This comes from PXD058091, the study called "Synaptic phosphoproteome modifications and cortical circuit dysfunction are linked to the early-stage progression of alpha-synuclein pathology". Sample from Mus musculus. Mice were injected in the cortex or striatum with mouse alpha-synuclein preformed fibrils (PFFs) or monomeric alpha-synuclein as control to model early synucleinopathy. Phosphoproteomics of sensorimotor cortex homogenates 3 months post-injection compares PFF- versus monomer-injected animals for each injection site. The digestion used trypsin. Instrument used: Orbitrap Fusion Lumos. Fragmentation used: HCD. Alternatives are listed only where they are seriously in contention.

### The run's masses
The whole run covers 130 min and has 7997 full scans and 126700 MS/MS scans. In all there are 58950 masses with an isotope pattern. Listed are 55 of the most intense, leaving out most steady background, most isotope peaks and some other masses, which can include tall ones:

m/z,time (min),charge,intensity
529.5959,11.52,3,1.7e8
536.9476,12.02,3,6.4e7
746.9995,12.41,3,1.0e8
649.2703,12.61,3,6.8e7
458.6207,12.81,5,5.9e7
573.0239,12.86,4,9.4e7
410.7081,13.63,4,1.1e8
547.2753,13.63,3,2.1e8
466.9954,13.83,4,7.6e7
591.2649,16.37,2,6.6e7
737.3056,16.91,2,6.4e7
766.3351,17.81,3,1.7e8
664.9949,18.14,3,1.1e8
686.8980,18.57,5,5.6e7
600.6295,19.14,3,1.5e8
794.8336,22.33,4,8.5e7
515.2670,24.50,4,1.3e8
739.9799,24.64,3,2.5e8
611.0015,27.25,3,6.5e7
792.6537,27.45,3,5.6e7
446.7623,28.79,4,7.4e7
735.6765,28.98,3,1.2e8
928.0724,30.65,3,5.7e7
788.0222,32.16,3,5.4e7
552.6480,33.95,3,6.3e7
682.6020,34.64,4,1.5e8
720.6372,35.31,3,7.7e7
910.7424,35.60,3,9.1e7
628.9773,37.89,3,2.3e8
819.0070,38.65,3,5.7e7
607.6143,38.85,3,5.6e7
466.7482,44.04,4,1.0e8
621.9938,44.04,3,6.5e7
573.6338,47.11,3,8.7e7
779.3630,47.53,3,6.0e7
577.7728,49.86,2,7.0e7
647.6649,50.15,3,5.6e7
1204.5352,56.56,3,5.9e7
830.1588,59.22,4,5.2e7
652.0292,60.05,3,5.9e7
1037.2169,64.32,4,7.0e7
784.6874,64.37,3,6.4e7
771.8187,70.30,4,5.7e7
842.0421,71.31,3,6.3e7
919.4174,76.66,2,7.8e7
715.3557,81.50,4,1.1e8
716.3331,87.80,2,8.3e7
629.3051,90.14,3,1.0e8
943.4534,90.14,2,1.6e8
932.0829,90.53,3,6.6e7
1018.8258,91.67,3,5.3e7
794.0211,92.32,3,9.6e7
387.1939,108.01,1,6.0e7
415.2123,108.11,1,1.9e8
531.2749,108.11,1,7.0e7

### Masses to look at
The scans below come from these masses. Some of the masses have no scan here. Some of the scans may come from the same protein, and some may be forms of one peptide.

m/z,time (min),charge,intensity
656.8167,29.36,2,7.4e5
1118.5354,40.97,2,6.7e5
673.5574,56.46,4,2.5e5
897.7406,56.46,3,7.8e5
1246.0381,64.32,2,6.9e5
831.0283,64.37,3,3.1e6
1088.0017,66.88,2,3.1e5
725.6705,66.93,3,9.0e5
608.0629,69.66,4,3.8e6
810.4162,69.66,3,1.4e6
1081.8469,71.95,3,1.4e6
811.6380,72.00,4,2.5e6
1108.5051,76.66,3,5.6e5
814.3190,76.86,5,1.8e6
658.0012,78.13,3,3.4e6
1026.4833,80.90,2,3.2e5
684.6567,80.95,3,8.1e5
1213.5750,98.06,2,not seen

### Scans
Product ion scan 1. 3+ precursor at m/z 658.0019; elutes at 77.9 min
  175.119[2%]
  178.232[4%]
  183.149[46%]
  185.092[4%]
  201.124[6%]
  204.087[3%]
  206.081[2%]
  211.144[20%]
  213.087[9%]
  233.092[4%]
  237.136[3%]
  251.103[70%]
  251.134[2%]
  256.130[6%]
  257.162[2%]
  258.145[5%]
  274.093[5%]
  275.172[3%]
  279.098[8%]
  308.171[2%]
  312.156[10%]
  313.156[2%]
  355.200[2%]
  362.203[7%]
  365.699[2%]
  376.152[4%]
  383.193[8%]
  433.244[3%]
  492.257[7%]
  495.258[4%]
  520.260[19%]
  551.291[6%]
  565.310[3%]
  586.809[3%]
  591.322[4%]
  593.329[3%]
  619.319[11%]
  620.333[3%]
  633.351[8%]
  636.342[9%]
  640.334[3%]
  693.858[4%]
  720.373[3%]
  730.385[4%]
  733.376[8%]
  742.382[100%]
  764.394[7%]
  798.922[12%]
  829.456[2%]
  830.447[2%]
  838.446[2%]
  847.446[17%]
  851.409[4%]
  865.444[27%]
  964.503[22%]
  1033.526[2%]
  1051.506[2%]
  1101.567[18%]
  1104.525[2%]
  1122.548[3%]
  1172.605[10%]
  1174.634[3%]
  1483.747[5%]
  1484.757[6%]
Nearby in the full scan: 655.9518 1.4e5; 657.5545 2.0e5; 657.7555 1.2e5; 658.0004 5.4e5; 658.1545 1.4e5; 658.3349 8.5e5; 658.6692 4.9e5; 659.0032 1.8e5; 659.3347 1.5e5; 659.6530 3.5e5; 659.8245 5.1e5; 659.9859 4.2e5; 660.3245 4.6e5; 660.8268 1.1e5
Best match: DYPLPDVAHVTMLSASQK (0.99)
Source protein: Cytochrome c oxidase subunit 4 isoform 1, mitochondrial (Cox4i1, P19783)
Explained peaks: 275.172 [y2], 362.203 [y3], 433.244 [y4], 633.351 [y6], 764.394 [y7], 865.444 [y8], 964.503 [y9], 1101.567 [y10], 551.291 [y10(2+)], 1172.605 [y11], 586.809 [y11(2+)], 636.342 [y12(2+)], 693.858 [y13(2+)], 1483.747 [y14], 742.382 [y14(2+)], 798.922 [y15(2+)], 847.446 [y16(2+)], 279.098 [b2], 376.152 [b3], 257.162 [y2-H2O], 258.145 [y2-NH3], 308.171 [y6-H2O(2+)], 733.376 [y14-H2O(2+)], 838.446 [y16-H2O(2+)], 251.103 [a2], 183.149 [int(PL-CO)], 185.092 [int(PD-CO)], 201.124 [int(VT)], 211.144 [int(PL)], 213.087 [int(PD)], 237.136 [int(HV)], 312.156 [int(PDV)], 383.193 [int(PDVA)], 593.329 [int(PLPDVA)], 619.319 [int(PDVAHV)], 1484.757 [y14+i]

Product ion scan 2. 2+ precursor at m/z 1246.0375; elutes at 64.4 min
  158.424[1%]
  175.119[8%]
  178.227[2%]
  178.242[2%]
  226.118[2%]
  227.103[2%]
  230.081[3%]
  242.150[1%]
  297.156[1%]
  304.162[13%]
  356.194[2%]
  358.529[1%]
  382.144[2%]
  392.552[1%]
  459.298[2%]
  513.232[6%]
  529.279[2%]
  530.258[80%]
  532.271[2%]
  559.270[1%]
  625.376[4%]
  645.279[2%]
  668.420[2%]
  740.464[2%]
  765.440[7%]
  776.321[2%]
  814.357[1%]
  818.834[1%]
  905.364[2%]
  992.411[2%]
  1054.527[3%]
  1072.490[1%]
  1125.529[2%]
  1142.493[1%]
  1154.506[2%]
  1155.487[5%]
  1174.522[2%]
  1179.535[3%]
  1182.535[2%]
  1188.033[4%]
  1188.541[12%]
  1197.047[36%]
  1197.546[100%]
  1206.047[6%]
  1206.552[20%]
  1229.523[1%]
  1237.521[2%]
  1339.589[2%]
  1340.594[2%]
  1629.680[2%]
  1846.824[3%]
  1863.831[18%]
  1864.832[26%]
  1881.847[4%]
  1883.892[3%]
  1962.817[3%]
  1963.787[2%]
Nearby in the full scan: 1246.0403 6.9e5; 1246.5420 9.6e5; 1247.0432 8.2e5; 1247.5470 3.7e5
Best match: LQNLRAS[Phospho]C[Carbamidomethyl]EALYSEMDPEER (0.99)
Source protein: Voltage-dependent N-type calcium channel subunit alpha-1B (Cacna1b, O55017)
Explained peaks: 175.119 [y1], 304.162 [y2], 530.258 [y4], 645.279 [y5], 776.321 [y6], 905.364 [y7], 992.411 [y8], 1339.589 [y11], 242.150 [b2], 356.194 [b3], 625.376 [b5], 513.232 [y4-NH3], 765.440 [b7-H3PO4], 1054.527 [b9-H3PO4], 1125.529 [b10-H3PO4], 1863.831 [b16-H3PO4], 1197.047 [prec-H3PO4(2+)], 1237.521 [prec-NH3(2+)], 227.103 [int(PE)], 1197.546 [prec-H3PO4(2+)+i], 1340.594 [y11+i], 1864.832 [b16-H3PO4+i]

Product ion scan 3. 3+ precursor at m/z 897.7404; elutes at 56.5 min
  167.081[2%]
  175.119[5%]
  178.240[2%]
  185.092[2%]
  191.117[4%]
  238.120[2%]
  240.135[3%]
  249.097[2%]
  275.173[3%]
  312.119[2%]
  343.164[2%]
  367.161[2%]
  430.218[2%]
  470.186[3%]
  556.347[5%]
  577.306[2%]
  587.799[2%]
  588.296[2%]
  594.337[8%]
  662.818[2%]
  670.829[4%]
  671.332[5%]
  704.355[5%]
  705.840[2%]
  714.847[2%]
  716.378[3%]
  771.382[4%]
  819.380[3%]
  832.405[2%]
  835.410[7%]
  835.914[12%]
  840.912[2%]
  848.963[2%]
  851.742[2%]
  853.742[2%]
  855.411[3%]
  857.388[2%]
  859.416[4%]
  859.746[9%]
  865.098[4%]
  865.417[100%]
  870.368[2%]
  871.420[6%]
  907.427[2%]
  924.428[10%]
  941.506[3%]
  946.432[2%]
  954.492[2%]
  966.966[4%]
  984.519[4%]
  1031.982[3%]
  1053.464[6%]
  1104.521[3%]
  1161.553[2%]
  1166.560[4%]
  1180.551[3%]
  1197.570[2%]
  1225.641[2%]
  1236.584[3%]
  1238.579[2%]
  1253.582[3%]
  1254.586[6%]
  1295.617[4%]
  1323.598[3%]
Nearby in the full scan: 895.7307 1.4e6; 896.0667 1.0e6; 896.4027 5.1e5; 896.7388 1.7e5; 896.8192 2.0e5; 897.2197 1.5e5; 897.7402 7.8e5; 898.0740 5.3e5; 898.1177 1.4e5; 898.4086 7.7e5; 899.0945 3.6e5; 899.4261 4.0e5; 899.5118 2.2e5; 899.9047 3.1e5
Best match: AFTGREFDELSPS[Phospho]AQRDAC[Carbamidomethyl]LNAR (0.85)
Source protein: Sarcoplasmic/endoplasmic reticulum calcium ATPase 2 (Atp2a2, O55143)
Explained peaks: 175.119 [y1], 704.355 [y6], 819.380 [y7], 587.799 [y10(2+)], 924.428 [b8], 1053.464 [b9], 1166.560 [b10], 1253.582 [b11], 670.829 [y12-H3PO4(2+)], 835.410 [y15-H3PO4(2+)], 191.117 [a2], 588.296 [y10(2+)+i], 671.332 [y12-H3PO4(2+)+i], 835.914 [y15-H3PO4(2+)+i]

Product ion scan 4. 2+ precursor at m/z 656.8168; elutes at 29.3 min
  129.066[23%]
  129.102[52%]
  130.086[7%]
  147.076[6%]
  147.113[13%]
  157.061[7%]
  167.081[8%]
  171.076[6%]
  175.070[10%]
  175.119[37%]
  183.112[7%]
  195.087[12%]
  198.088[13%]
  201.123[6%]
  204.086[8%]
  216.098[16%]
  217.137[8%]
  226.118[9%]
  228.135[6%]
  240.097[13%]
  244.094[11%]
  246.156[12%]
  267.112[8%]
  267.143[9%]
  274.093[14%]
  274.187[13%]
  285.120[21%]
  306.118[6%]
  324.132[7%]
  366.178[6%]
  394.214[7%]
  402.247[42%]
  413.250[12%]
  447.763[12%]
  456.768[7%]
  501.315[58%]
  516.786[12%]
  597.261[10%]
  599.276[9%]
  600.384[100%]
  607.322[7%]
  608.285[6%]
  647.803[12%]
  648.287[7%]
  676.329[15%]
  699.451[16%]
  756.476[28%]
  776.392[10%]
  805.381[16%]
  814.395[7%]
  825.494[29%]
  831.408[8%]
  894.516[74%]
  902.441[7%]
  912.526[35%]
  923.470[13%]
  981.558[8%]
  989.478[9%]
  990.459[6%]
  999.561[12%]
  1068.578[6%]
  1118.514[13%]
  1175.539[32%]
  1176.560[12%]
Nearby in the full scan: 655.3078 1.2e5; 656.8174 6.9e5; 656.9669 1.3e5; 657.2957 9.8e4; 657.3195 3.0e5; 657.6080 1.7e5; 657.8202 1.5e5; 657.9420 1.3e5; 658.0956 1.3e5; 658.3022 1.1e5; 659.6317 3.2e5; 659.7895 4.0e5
Best match: GASSSS[Phospho]GVVVQVR (0.99)
Source protein: Protein stum homolog (Stum, Q0VBF8)
Explained peaks: 175.119 [y1], 274.187 [y2], 402.247 [y3], 501.315 [y4], 600.384 [y5], 699.451 [y6], 756.476 [y7], 923.470 [y8], 129.066 [b2], 216.098 [b3], 825.494 [y8-H3PO4], 413.250 [y8-H3PO4(2+)], 912.526 [y9-H3PO4], 456.768 [y9-H3PO4(2+)], 999.561 [y10-H3PO4], 198.088 [b3-H2O], 285.120 [b4-H2O], 147.076 [int(SS-CO)], 157.061 [int(SS-H2O)], 175.070 [int(SS)], 228.135 [int(VQ)]
Probably mixed in: HGESAWNLENR (2+, m/z 656.81): 195.087 [b2], 324.132 [b3], 831.408 [y6], 902.441 [y7], 989.478 [y8], 1175.539 [y10]

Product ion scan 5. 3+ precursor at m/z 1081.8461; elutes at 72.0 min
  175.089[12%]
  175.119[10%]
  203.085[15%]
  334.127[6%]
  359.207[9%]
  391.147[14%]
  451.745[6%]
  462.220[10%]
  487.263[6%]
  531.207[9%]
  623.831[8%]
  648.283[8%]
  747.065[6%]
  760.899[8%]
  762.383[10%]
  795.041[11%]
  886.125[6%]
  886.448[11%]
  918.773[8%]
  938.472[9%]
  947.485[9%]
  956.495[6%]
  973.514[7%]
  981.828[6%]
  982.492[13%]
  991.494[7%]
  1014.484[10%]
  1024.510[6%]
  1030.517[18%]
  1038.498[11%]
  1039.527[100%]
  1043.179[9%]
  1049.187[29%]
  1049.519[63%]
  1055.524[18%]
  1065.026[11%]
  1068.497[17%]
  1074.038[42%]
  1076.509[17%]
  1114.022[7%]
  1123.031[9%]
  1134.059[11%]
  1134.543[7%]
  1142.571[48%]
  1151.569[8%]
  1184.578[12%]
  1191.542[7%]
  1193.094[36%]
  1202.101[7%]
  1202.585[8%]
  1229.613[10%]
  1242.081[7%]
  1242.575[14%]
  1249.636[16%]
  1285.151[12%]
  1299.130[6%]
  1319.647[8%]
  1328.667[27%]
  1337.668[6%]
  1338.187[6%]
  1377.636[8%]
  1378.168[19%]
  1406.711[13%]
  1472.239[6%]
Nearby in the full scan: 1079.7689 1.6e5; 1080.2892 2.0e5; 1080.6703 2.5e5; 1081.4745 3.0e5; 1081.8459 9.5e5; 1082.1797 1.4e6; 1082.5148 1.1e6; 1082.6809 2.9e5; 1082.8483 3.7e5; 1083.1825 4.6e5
Best match: MAMGVSALTHS[Phospho]PSSSSISSVSSVASSVGGRPSR (0.90)
Source protein: CAP-Gly domain-containing linker protein 2 (Clip2, Q9Z0H8)
Explained peaks: 175.119 [y1], 359.207 [y3], 451.745 [y9(2+)], 973.514 [y10], 487.263 [y10(2+)], 623.831 [y13(2+)], 947.485 [y20(2+)], 1039.527 [y22(2+)], 1123.031 [y23(2+)], 1191.542 [y24(2+)], 1242.081 [y25(2+)], 1014.484 [y31(3+)], 203.085 [b2], 334.127 [b3], 391.147 [b4], 648.283 [b7], 956.495 [y10-NH3], 1229.613 [y13-NH3], 938.472 [y20-H2O(2+)], 982.492 [y21-NH3(2+)], 1030.517 [y22-H2O(2+)], 1074.038 [y23-H3PO4(2+)], 1114.022 [y23-H2O(2+)], 1193.094 [y25-H3PO4(2+)], 1249.636 [y26-H3PO4(2+)], 1285.151 [y27-H3PO4(2+)], 1406.711 [y30-H3PO4(2+)], 1472.239 [y31-H3PO4(2+)], 1068.497 [b11-H3PO4], 175.089 [a2], 1049.187 [prec-H3PO4(3+)], 1049.519 [prec-H3PO4(3+)+i], 1242.575 [y25(2+)+i]

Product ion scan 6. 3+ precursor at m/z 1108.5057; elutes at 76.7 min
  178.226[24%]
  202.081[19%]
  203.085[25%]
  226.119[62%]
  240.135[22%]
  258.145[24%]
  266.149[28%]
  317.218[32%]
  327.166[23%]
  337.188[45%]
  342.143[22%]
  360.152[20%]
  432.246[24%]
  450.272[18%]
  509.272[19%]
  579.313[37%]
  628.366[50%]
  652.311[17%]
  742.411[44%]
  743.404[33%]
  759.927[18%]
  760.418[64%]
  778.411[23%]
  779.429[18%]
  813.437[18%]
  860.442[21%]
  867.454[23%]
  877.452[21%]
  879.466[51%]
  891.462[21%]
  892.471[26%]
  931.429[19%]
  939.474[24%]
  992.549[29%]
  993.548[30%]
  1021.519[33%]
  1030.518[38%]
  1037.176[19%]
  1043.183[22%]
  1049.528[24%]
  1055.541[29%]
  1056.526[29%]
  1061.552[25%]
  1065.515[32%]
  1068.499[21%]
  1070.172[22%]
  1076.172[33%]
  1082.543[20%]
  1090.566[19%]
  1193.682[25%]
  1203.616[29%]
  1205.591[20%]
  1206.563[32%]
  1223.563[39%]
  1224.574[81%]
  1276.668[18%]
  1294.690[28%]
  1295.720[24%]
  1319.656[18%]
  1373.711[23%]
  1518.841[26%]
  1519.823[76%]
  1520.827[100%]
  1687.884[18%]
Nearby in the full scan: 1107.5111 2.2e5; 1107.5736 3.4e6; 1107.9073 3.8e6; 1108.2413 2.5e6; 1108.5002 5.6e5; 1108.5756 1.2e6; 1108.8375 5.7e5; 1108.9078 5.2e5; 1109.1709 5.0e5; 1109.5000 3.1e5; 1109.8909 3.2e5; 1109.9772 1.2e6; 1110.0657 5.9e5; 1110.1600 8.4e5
Best match: no reliable match

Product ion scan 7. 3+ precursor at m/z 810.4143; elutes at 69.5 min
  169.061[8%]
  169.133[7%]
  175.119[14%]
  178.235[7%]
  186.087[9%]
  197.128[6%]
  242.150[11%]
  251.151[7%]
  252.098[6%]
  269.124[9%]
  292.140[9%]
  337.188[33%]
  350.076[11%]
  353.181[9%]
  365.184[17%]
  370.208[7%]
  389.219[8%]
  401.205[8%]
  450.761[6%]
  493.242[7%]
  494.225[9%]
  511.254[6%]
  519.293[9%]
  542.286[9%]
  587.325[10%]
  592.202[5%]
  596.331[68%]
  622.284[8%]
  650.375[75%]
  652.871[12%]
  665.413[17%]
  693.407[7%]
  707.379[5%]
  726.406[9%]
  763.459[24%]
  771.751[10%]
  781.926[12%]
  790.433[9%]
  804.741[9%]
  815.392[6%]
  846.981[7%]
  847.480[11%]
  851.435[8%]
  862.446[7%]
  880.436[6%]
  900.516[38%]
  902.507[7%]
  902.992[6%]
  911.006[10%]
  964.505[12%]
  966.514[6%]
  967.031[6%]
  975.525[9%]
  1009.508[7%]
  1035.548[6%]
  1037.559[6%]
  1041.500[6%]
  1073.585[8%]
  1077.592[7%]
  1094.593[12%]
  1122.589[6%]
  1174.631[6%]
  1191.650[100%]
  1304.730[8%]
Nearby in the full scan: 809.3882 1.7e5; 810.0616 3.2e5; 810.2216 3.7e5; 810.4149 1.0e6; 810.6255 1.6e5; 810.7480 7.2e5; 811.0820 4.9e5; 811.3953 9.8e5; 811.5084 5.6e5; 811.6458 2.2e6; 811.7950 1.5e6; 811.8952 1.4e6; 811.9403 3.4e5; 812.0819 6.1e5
Best match: QGT[Phospho]LEQLQFIPGHHLPQHLR (0.99)
Source protein: Protein shisa-7 (Shisa7, Q8C3Q5)
Explained peaks: 175.119 [y1], 650.375 [y5], 763.459 [y6], 900.516 [y7], 450.761 [y7(2+)], 519.293 [y8(2+)], 1094.593 [y9], 1191.650 [y10], 596.331 [y10(2+)], 1304.730 [y11], 652.871 [y11(2+)], 726.406 [y12(2+)], 790.433 [y13(2+)], 846.981 [y14(2+)], 911.006 [y15(2+)], 975.525 [y16(2+)], 1122.589 [y18(2+)], 186.087 [b2], 1174.631 [y10-NH3], 781.926 [y13-NH3(2+)], 966.514 [y16-H2O(2+)], 1073.585 [y18-H3PO4(2+)], 169.061 [b2-NH3], 269.124 [b3-H3PO4], 350.076 [b3-NH3], 511.254 [b5-H3PO4], 592.202 [b5-NH3], 804.741 [prec-NH3(3+)], 242.150 [int(QL)], 251.151 [int(HL)], 292.140 [int(PGH)], 370.208 [int(QLQ)], 389.219 [int(LQF)], 542.286 [int(PGHHL)], 847.480 [y14(2+)+i]

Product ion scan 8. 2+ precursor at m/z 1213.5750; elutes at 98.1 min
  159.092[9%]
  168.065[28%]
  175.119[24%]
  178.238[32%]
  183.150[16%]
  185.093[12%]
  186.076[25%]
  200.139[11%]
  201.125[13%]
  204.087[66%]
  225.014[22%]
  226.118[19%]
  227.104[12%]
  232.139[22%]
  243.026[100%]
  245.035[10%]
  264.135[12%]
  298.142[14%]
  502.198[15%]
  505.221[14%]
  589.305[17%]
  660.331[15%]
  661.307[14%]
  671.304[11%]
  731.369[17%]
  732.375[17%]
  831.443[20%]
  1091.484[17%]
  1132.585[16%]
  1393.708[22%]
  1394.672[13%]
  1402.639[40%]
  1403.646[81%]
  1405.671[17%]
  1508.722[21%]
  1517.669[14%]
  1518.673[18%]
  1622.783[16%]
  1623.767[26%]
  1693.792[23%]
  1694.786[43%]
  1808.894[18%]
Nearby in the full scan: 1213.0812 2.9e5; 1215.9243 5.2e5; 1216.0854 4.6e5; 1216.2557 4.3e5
Best match: no peptide assigned

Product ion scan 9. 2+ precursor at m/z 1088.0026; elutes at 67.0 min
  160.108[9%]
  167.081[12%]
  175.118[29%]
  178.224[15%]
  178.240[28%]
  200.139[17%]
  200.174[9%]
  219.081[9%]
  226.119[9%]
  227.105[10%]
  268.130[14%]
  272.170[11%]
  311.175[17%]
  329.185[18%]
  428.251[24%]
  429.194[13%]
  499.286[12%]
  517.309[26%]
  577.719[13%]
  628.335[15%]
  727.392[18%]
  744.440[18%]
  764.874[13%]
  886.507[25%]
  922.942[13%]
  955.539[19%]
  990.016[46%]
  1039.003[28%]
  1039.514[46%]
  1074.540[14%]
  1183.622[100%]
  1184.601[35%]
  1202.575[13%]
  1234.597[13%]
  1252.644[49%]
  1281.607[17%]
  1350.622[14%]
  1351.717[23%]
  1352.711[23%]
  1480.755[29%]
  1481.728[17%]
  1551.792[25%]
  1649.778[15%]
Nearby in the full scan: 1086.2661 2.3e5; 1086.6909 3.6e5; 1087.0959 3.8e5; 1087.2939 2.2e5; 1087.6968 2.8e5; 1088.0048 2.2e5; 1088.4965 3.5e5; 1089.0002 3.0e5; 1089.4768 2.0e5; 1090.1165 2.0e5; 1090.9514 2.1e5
Best match: AKEVAEVS[Phospho]PMS[Phospho]AANISIAAR (0.99)
Source protein: Voltage-dependent N-type calcium channel subunit alpha-1B (Cacna1b, O55017)
Explained peaks: 175.118 [y1], 517.309 [y5], 744.440 [y7], 886.507 [y9], 1281.607 [y12], 200.139 [b2], 329.185 [b3], 428.251 [b4], 499.286 [b5], 628.335 [b6], 727.392 [b7], 955.539 [y10-H3PO4], 1183.622 [y12-H3PO4], 1350.622 [y13-H3PO4], 1649.778 [y16-H3PO4], 311.175 [b3-H2O], 1039.003 [prec-H3PO4(2+)], 429.194 [int(EVAE)]

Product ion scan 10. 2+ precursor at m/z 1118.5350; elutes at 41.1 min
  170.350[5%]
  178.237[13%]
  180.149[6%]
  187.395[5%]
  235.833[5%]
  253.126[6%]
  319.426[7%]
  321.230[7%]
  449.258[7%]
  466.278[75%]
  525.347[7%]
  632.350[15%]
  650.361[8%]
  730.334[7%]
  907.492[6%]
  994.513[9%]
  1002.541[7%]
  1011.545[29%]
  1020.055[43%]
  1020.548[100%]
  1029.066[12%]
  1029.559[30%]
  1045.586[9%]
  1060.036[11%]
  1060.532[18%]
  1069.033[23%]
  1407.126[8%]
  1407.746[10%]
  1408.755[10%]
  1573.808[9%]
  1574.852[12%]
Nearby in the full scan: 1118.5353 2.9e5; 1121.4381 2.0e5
Best match: KPLSVS[Phospho]PSTDGLRS[Phospho]PSPPPR via the M+1 peak (0.30) or KPLSVSPS[Phospho]TDGLRS[Phospho]PSPPPR via the M+1 peak (0.05) or KPLSVS[Phospho]PSTDGLRSPS[Phospho]PPPR via the M+1 peak (0.05)
Source protein: Isoform 2 of Sorbin and SH3 domain-containing protein 2 (Sorbs2, Q3UTJ2-2) (or a close relative), if the peptide is right
Explained peaks, assuming the first: 466.278 [y4], 650.361 [y6], 525.347 [b5], 449.258 [y4-NH3], 632.350 [y6-H2O], 1045.586 [y10-H3PO4], 321.230 [b3-H2O], 994.513 [b10-H3PO4], 1069.033 [prec-H3PO4(2+)]

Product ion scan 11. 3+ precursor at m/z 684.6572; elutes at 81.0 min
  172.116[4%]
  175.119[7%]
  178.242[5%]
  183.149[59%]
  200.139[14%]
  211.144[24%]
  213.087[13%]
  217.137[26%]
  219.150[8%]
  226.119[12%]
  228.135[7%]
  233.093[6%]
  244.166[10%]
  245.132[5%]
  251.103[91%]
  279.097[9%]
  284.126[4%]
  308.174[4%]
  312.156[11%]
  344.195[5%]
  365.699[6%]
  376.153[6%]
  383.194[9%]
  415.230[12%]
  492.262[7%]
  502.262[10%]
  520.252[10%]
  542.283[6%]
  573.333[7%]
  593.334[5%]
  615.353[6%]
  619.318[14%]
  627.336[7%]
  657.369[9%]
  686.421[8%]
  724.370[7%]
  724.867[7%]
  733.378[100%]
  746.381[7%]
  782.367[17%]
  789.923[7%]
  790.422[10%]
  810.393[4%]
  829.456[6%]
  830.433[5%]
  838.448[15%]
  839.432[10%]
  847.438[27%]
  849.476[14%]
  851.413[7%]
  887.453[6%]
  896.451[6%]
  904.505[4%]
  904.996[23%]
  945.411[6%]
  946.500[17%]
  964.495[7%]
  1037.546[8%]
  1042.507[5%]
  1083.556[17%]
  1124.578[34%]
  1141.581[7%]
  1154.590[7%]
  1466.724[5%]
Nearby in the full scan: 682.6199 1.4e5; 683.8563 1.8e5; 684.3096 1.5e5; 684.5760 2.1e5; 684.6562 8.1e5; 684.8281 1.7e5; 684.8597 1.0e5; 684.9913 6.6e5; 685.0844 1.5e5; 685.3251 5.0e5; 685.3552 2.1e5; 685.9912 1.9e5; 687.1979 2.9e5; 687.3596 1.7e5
Against scan 1, this peptide measures about 79.97 Da heavier. Shared peaks include that scan's b2 and b3. Shifted by that mass, divided by the ion's charge: that scan's y8 to 945.411, y14(2+) to 782.367.
Best match: DYPLPDVAHVTMLSAS[Phospho]QK (0.95)
Source protein: Cytochrome c oxidase subunit 4 isoform 1, mitochondrial (Cox4i1, P19783)
Explained peaks: 945.411 [y8], 782.367 [y14(2+)], 279.097 [b2], 376.153 [b3], 344.195 [y3-H3PO4], 415.230 [y4-H3PO4], 502.262 [y5-H3PO4], 615.353 [y6-H3PO4], 308.174 [y6-H3PO4(2+)], 746.381 [y7-H3PO4], 847.438 [y8-H3PO4], 946.500 [y9-H3PO4], 1083.556 [y10-H3PO4], 542.283 [y10-H3PO4(2+)], 1154.590 [y11-H3PO4], 627.336 [y12-H3PO4(2+)], 733.378 [y14-H3PO4(2+)], 789.923 [y15-H3PO4(2+)], 838.448 [y16-H3PO4(2+)], 251.103 [a2], 183.149 [int(PL-CO)], 211.144 [int(PL)], 213.087 [int(PD)], 217.137 [int(ML-CO)], 245.132 [int(ML)], 312.156 [int(PDV)], 383.194 [int(PDVA)], 520.252 [int(PDVAH)], 593.334 [int(PLPDVA)], 619.318 [int(PDVAHV)], 790.422 [y15-H3PO4(2+)+i]

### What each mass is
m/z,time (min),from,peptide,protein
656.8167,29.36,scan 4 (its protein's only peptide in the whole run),GASSSS[Phospho]GVVVQVR,Stum (rests on one peptide)
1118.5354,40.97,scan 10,KPLSVS[Phospho]PSTDGLRS[Phospho]PSPPPR via the M+1 peak (only a guess),"Sorbs2 (or a close relative), if the peptide is right"
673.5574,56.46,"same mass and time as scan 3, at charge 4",AFTGREFDELSPS[Phospho]AQRDAC[Carbamidomethyl]LNAR,Atp2a2
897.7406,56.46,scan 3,AFTGREFDELSPS[Phospho]AQRDAC[Carbamidomethyl]LNAR,Atp2a2
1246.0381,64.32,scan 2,LQNLRAS[Phospho]C[Carbamidomethyl]EALYSEMDPEER,Cacna1b
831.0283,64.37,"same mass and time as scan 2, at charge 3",LQNLRAS[Phospho]C[Carbamidomethyl]EALYSEMDPEER,Cacna1b
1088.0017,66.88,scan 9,AKEVAEVS[Phospho]PMS[Phospho]AANISIAAR,Cacna1b
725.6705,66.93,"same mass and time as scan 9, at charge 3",AKEVAEVS[Phospho]PMS[Phospho]AANISIAAR,Cacna1b
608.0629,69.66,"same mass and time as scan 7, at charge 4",QGT[Phospho]LEQLQFIPGHHLPQHLR,Shisa7
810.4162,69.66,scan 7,QGT[Phospho]LEQLQFIPGHHLPQHLR,Shisa7
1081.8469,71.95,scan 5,MAMGVSALTHS[Phospho]PSSSSISSVSSVASSVGGRPSR,Clip2
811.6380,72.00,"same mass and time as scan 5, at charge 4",MAMGVSALTHS[Phospho]PSSSSISSVSSVASSVGGRPSR,Clip2
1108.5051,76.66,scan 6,no label,-
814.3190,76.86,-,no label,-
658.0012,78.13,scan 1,DYPLPDVAHVTMLSASQK,Cox4i1
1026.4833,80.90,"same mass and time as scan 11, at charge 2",DYPLPDVAHVTMLSAS[Phospho]QK,Cox4i1
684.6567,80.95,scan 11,DYPLPDVAHVTMLSAS[Phospho]QK,Cox4i1
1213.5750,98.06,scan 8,no label,-

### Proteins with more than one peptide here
- Scans 2 and 9: 2 peptides of Voltage-dependent N-type calcium channel subunit alpha-1B (Cacna1b, O55017). These scans cover residues 738-757 and 777-796 of its 2327 residues.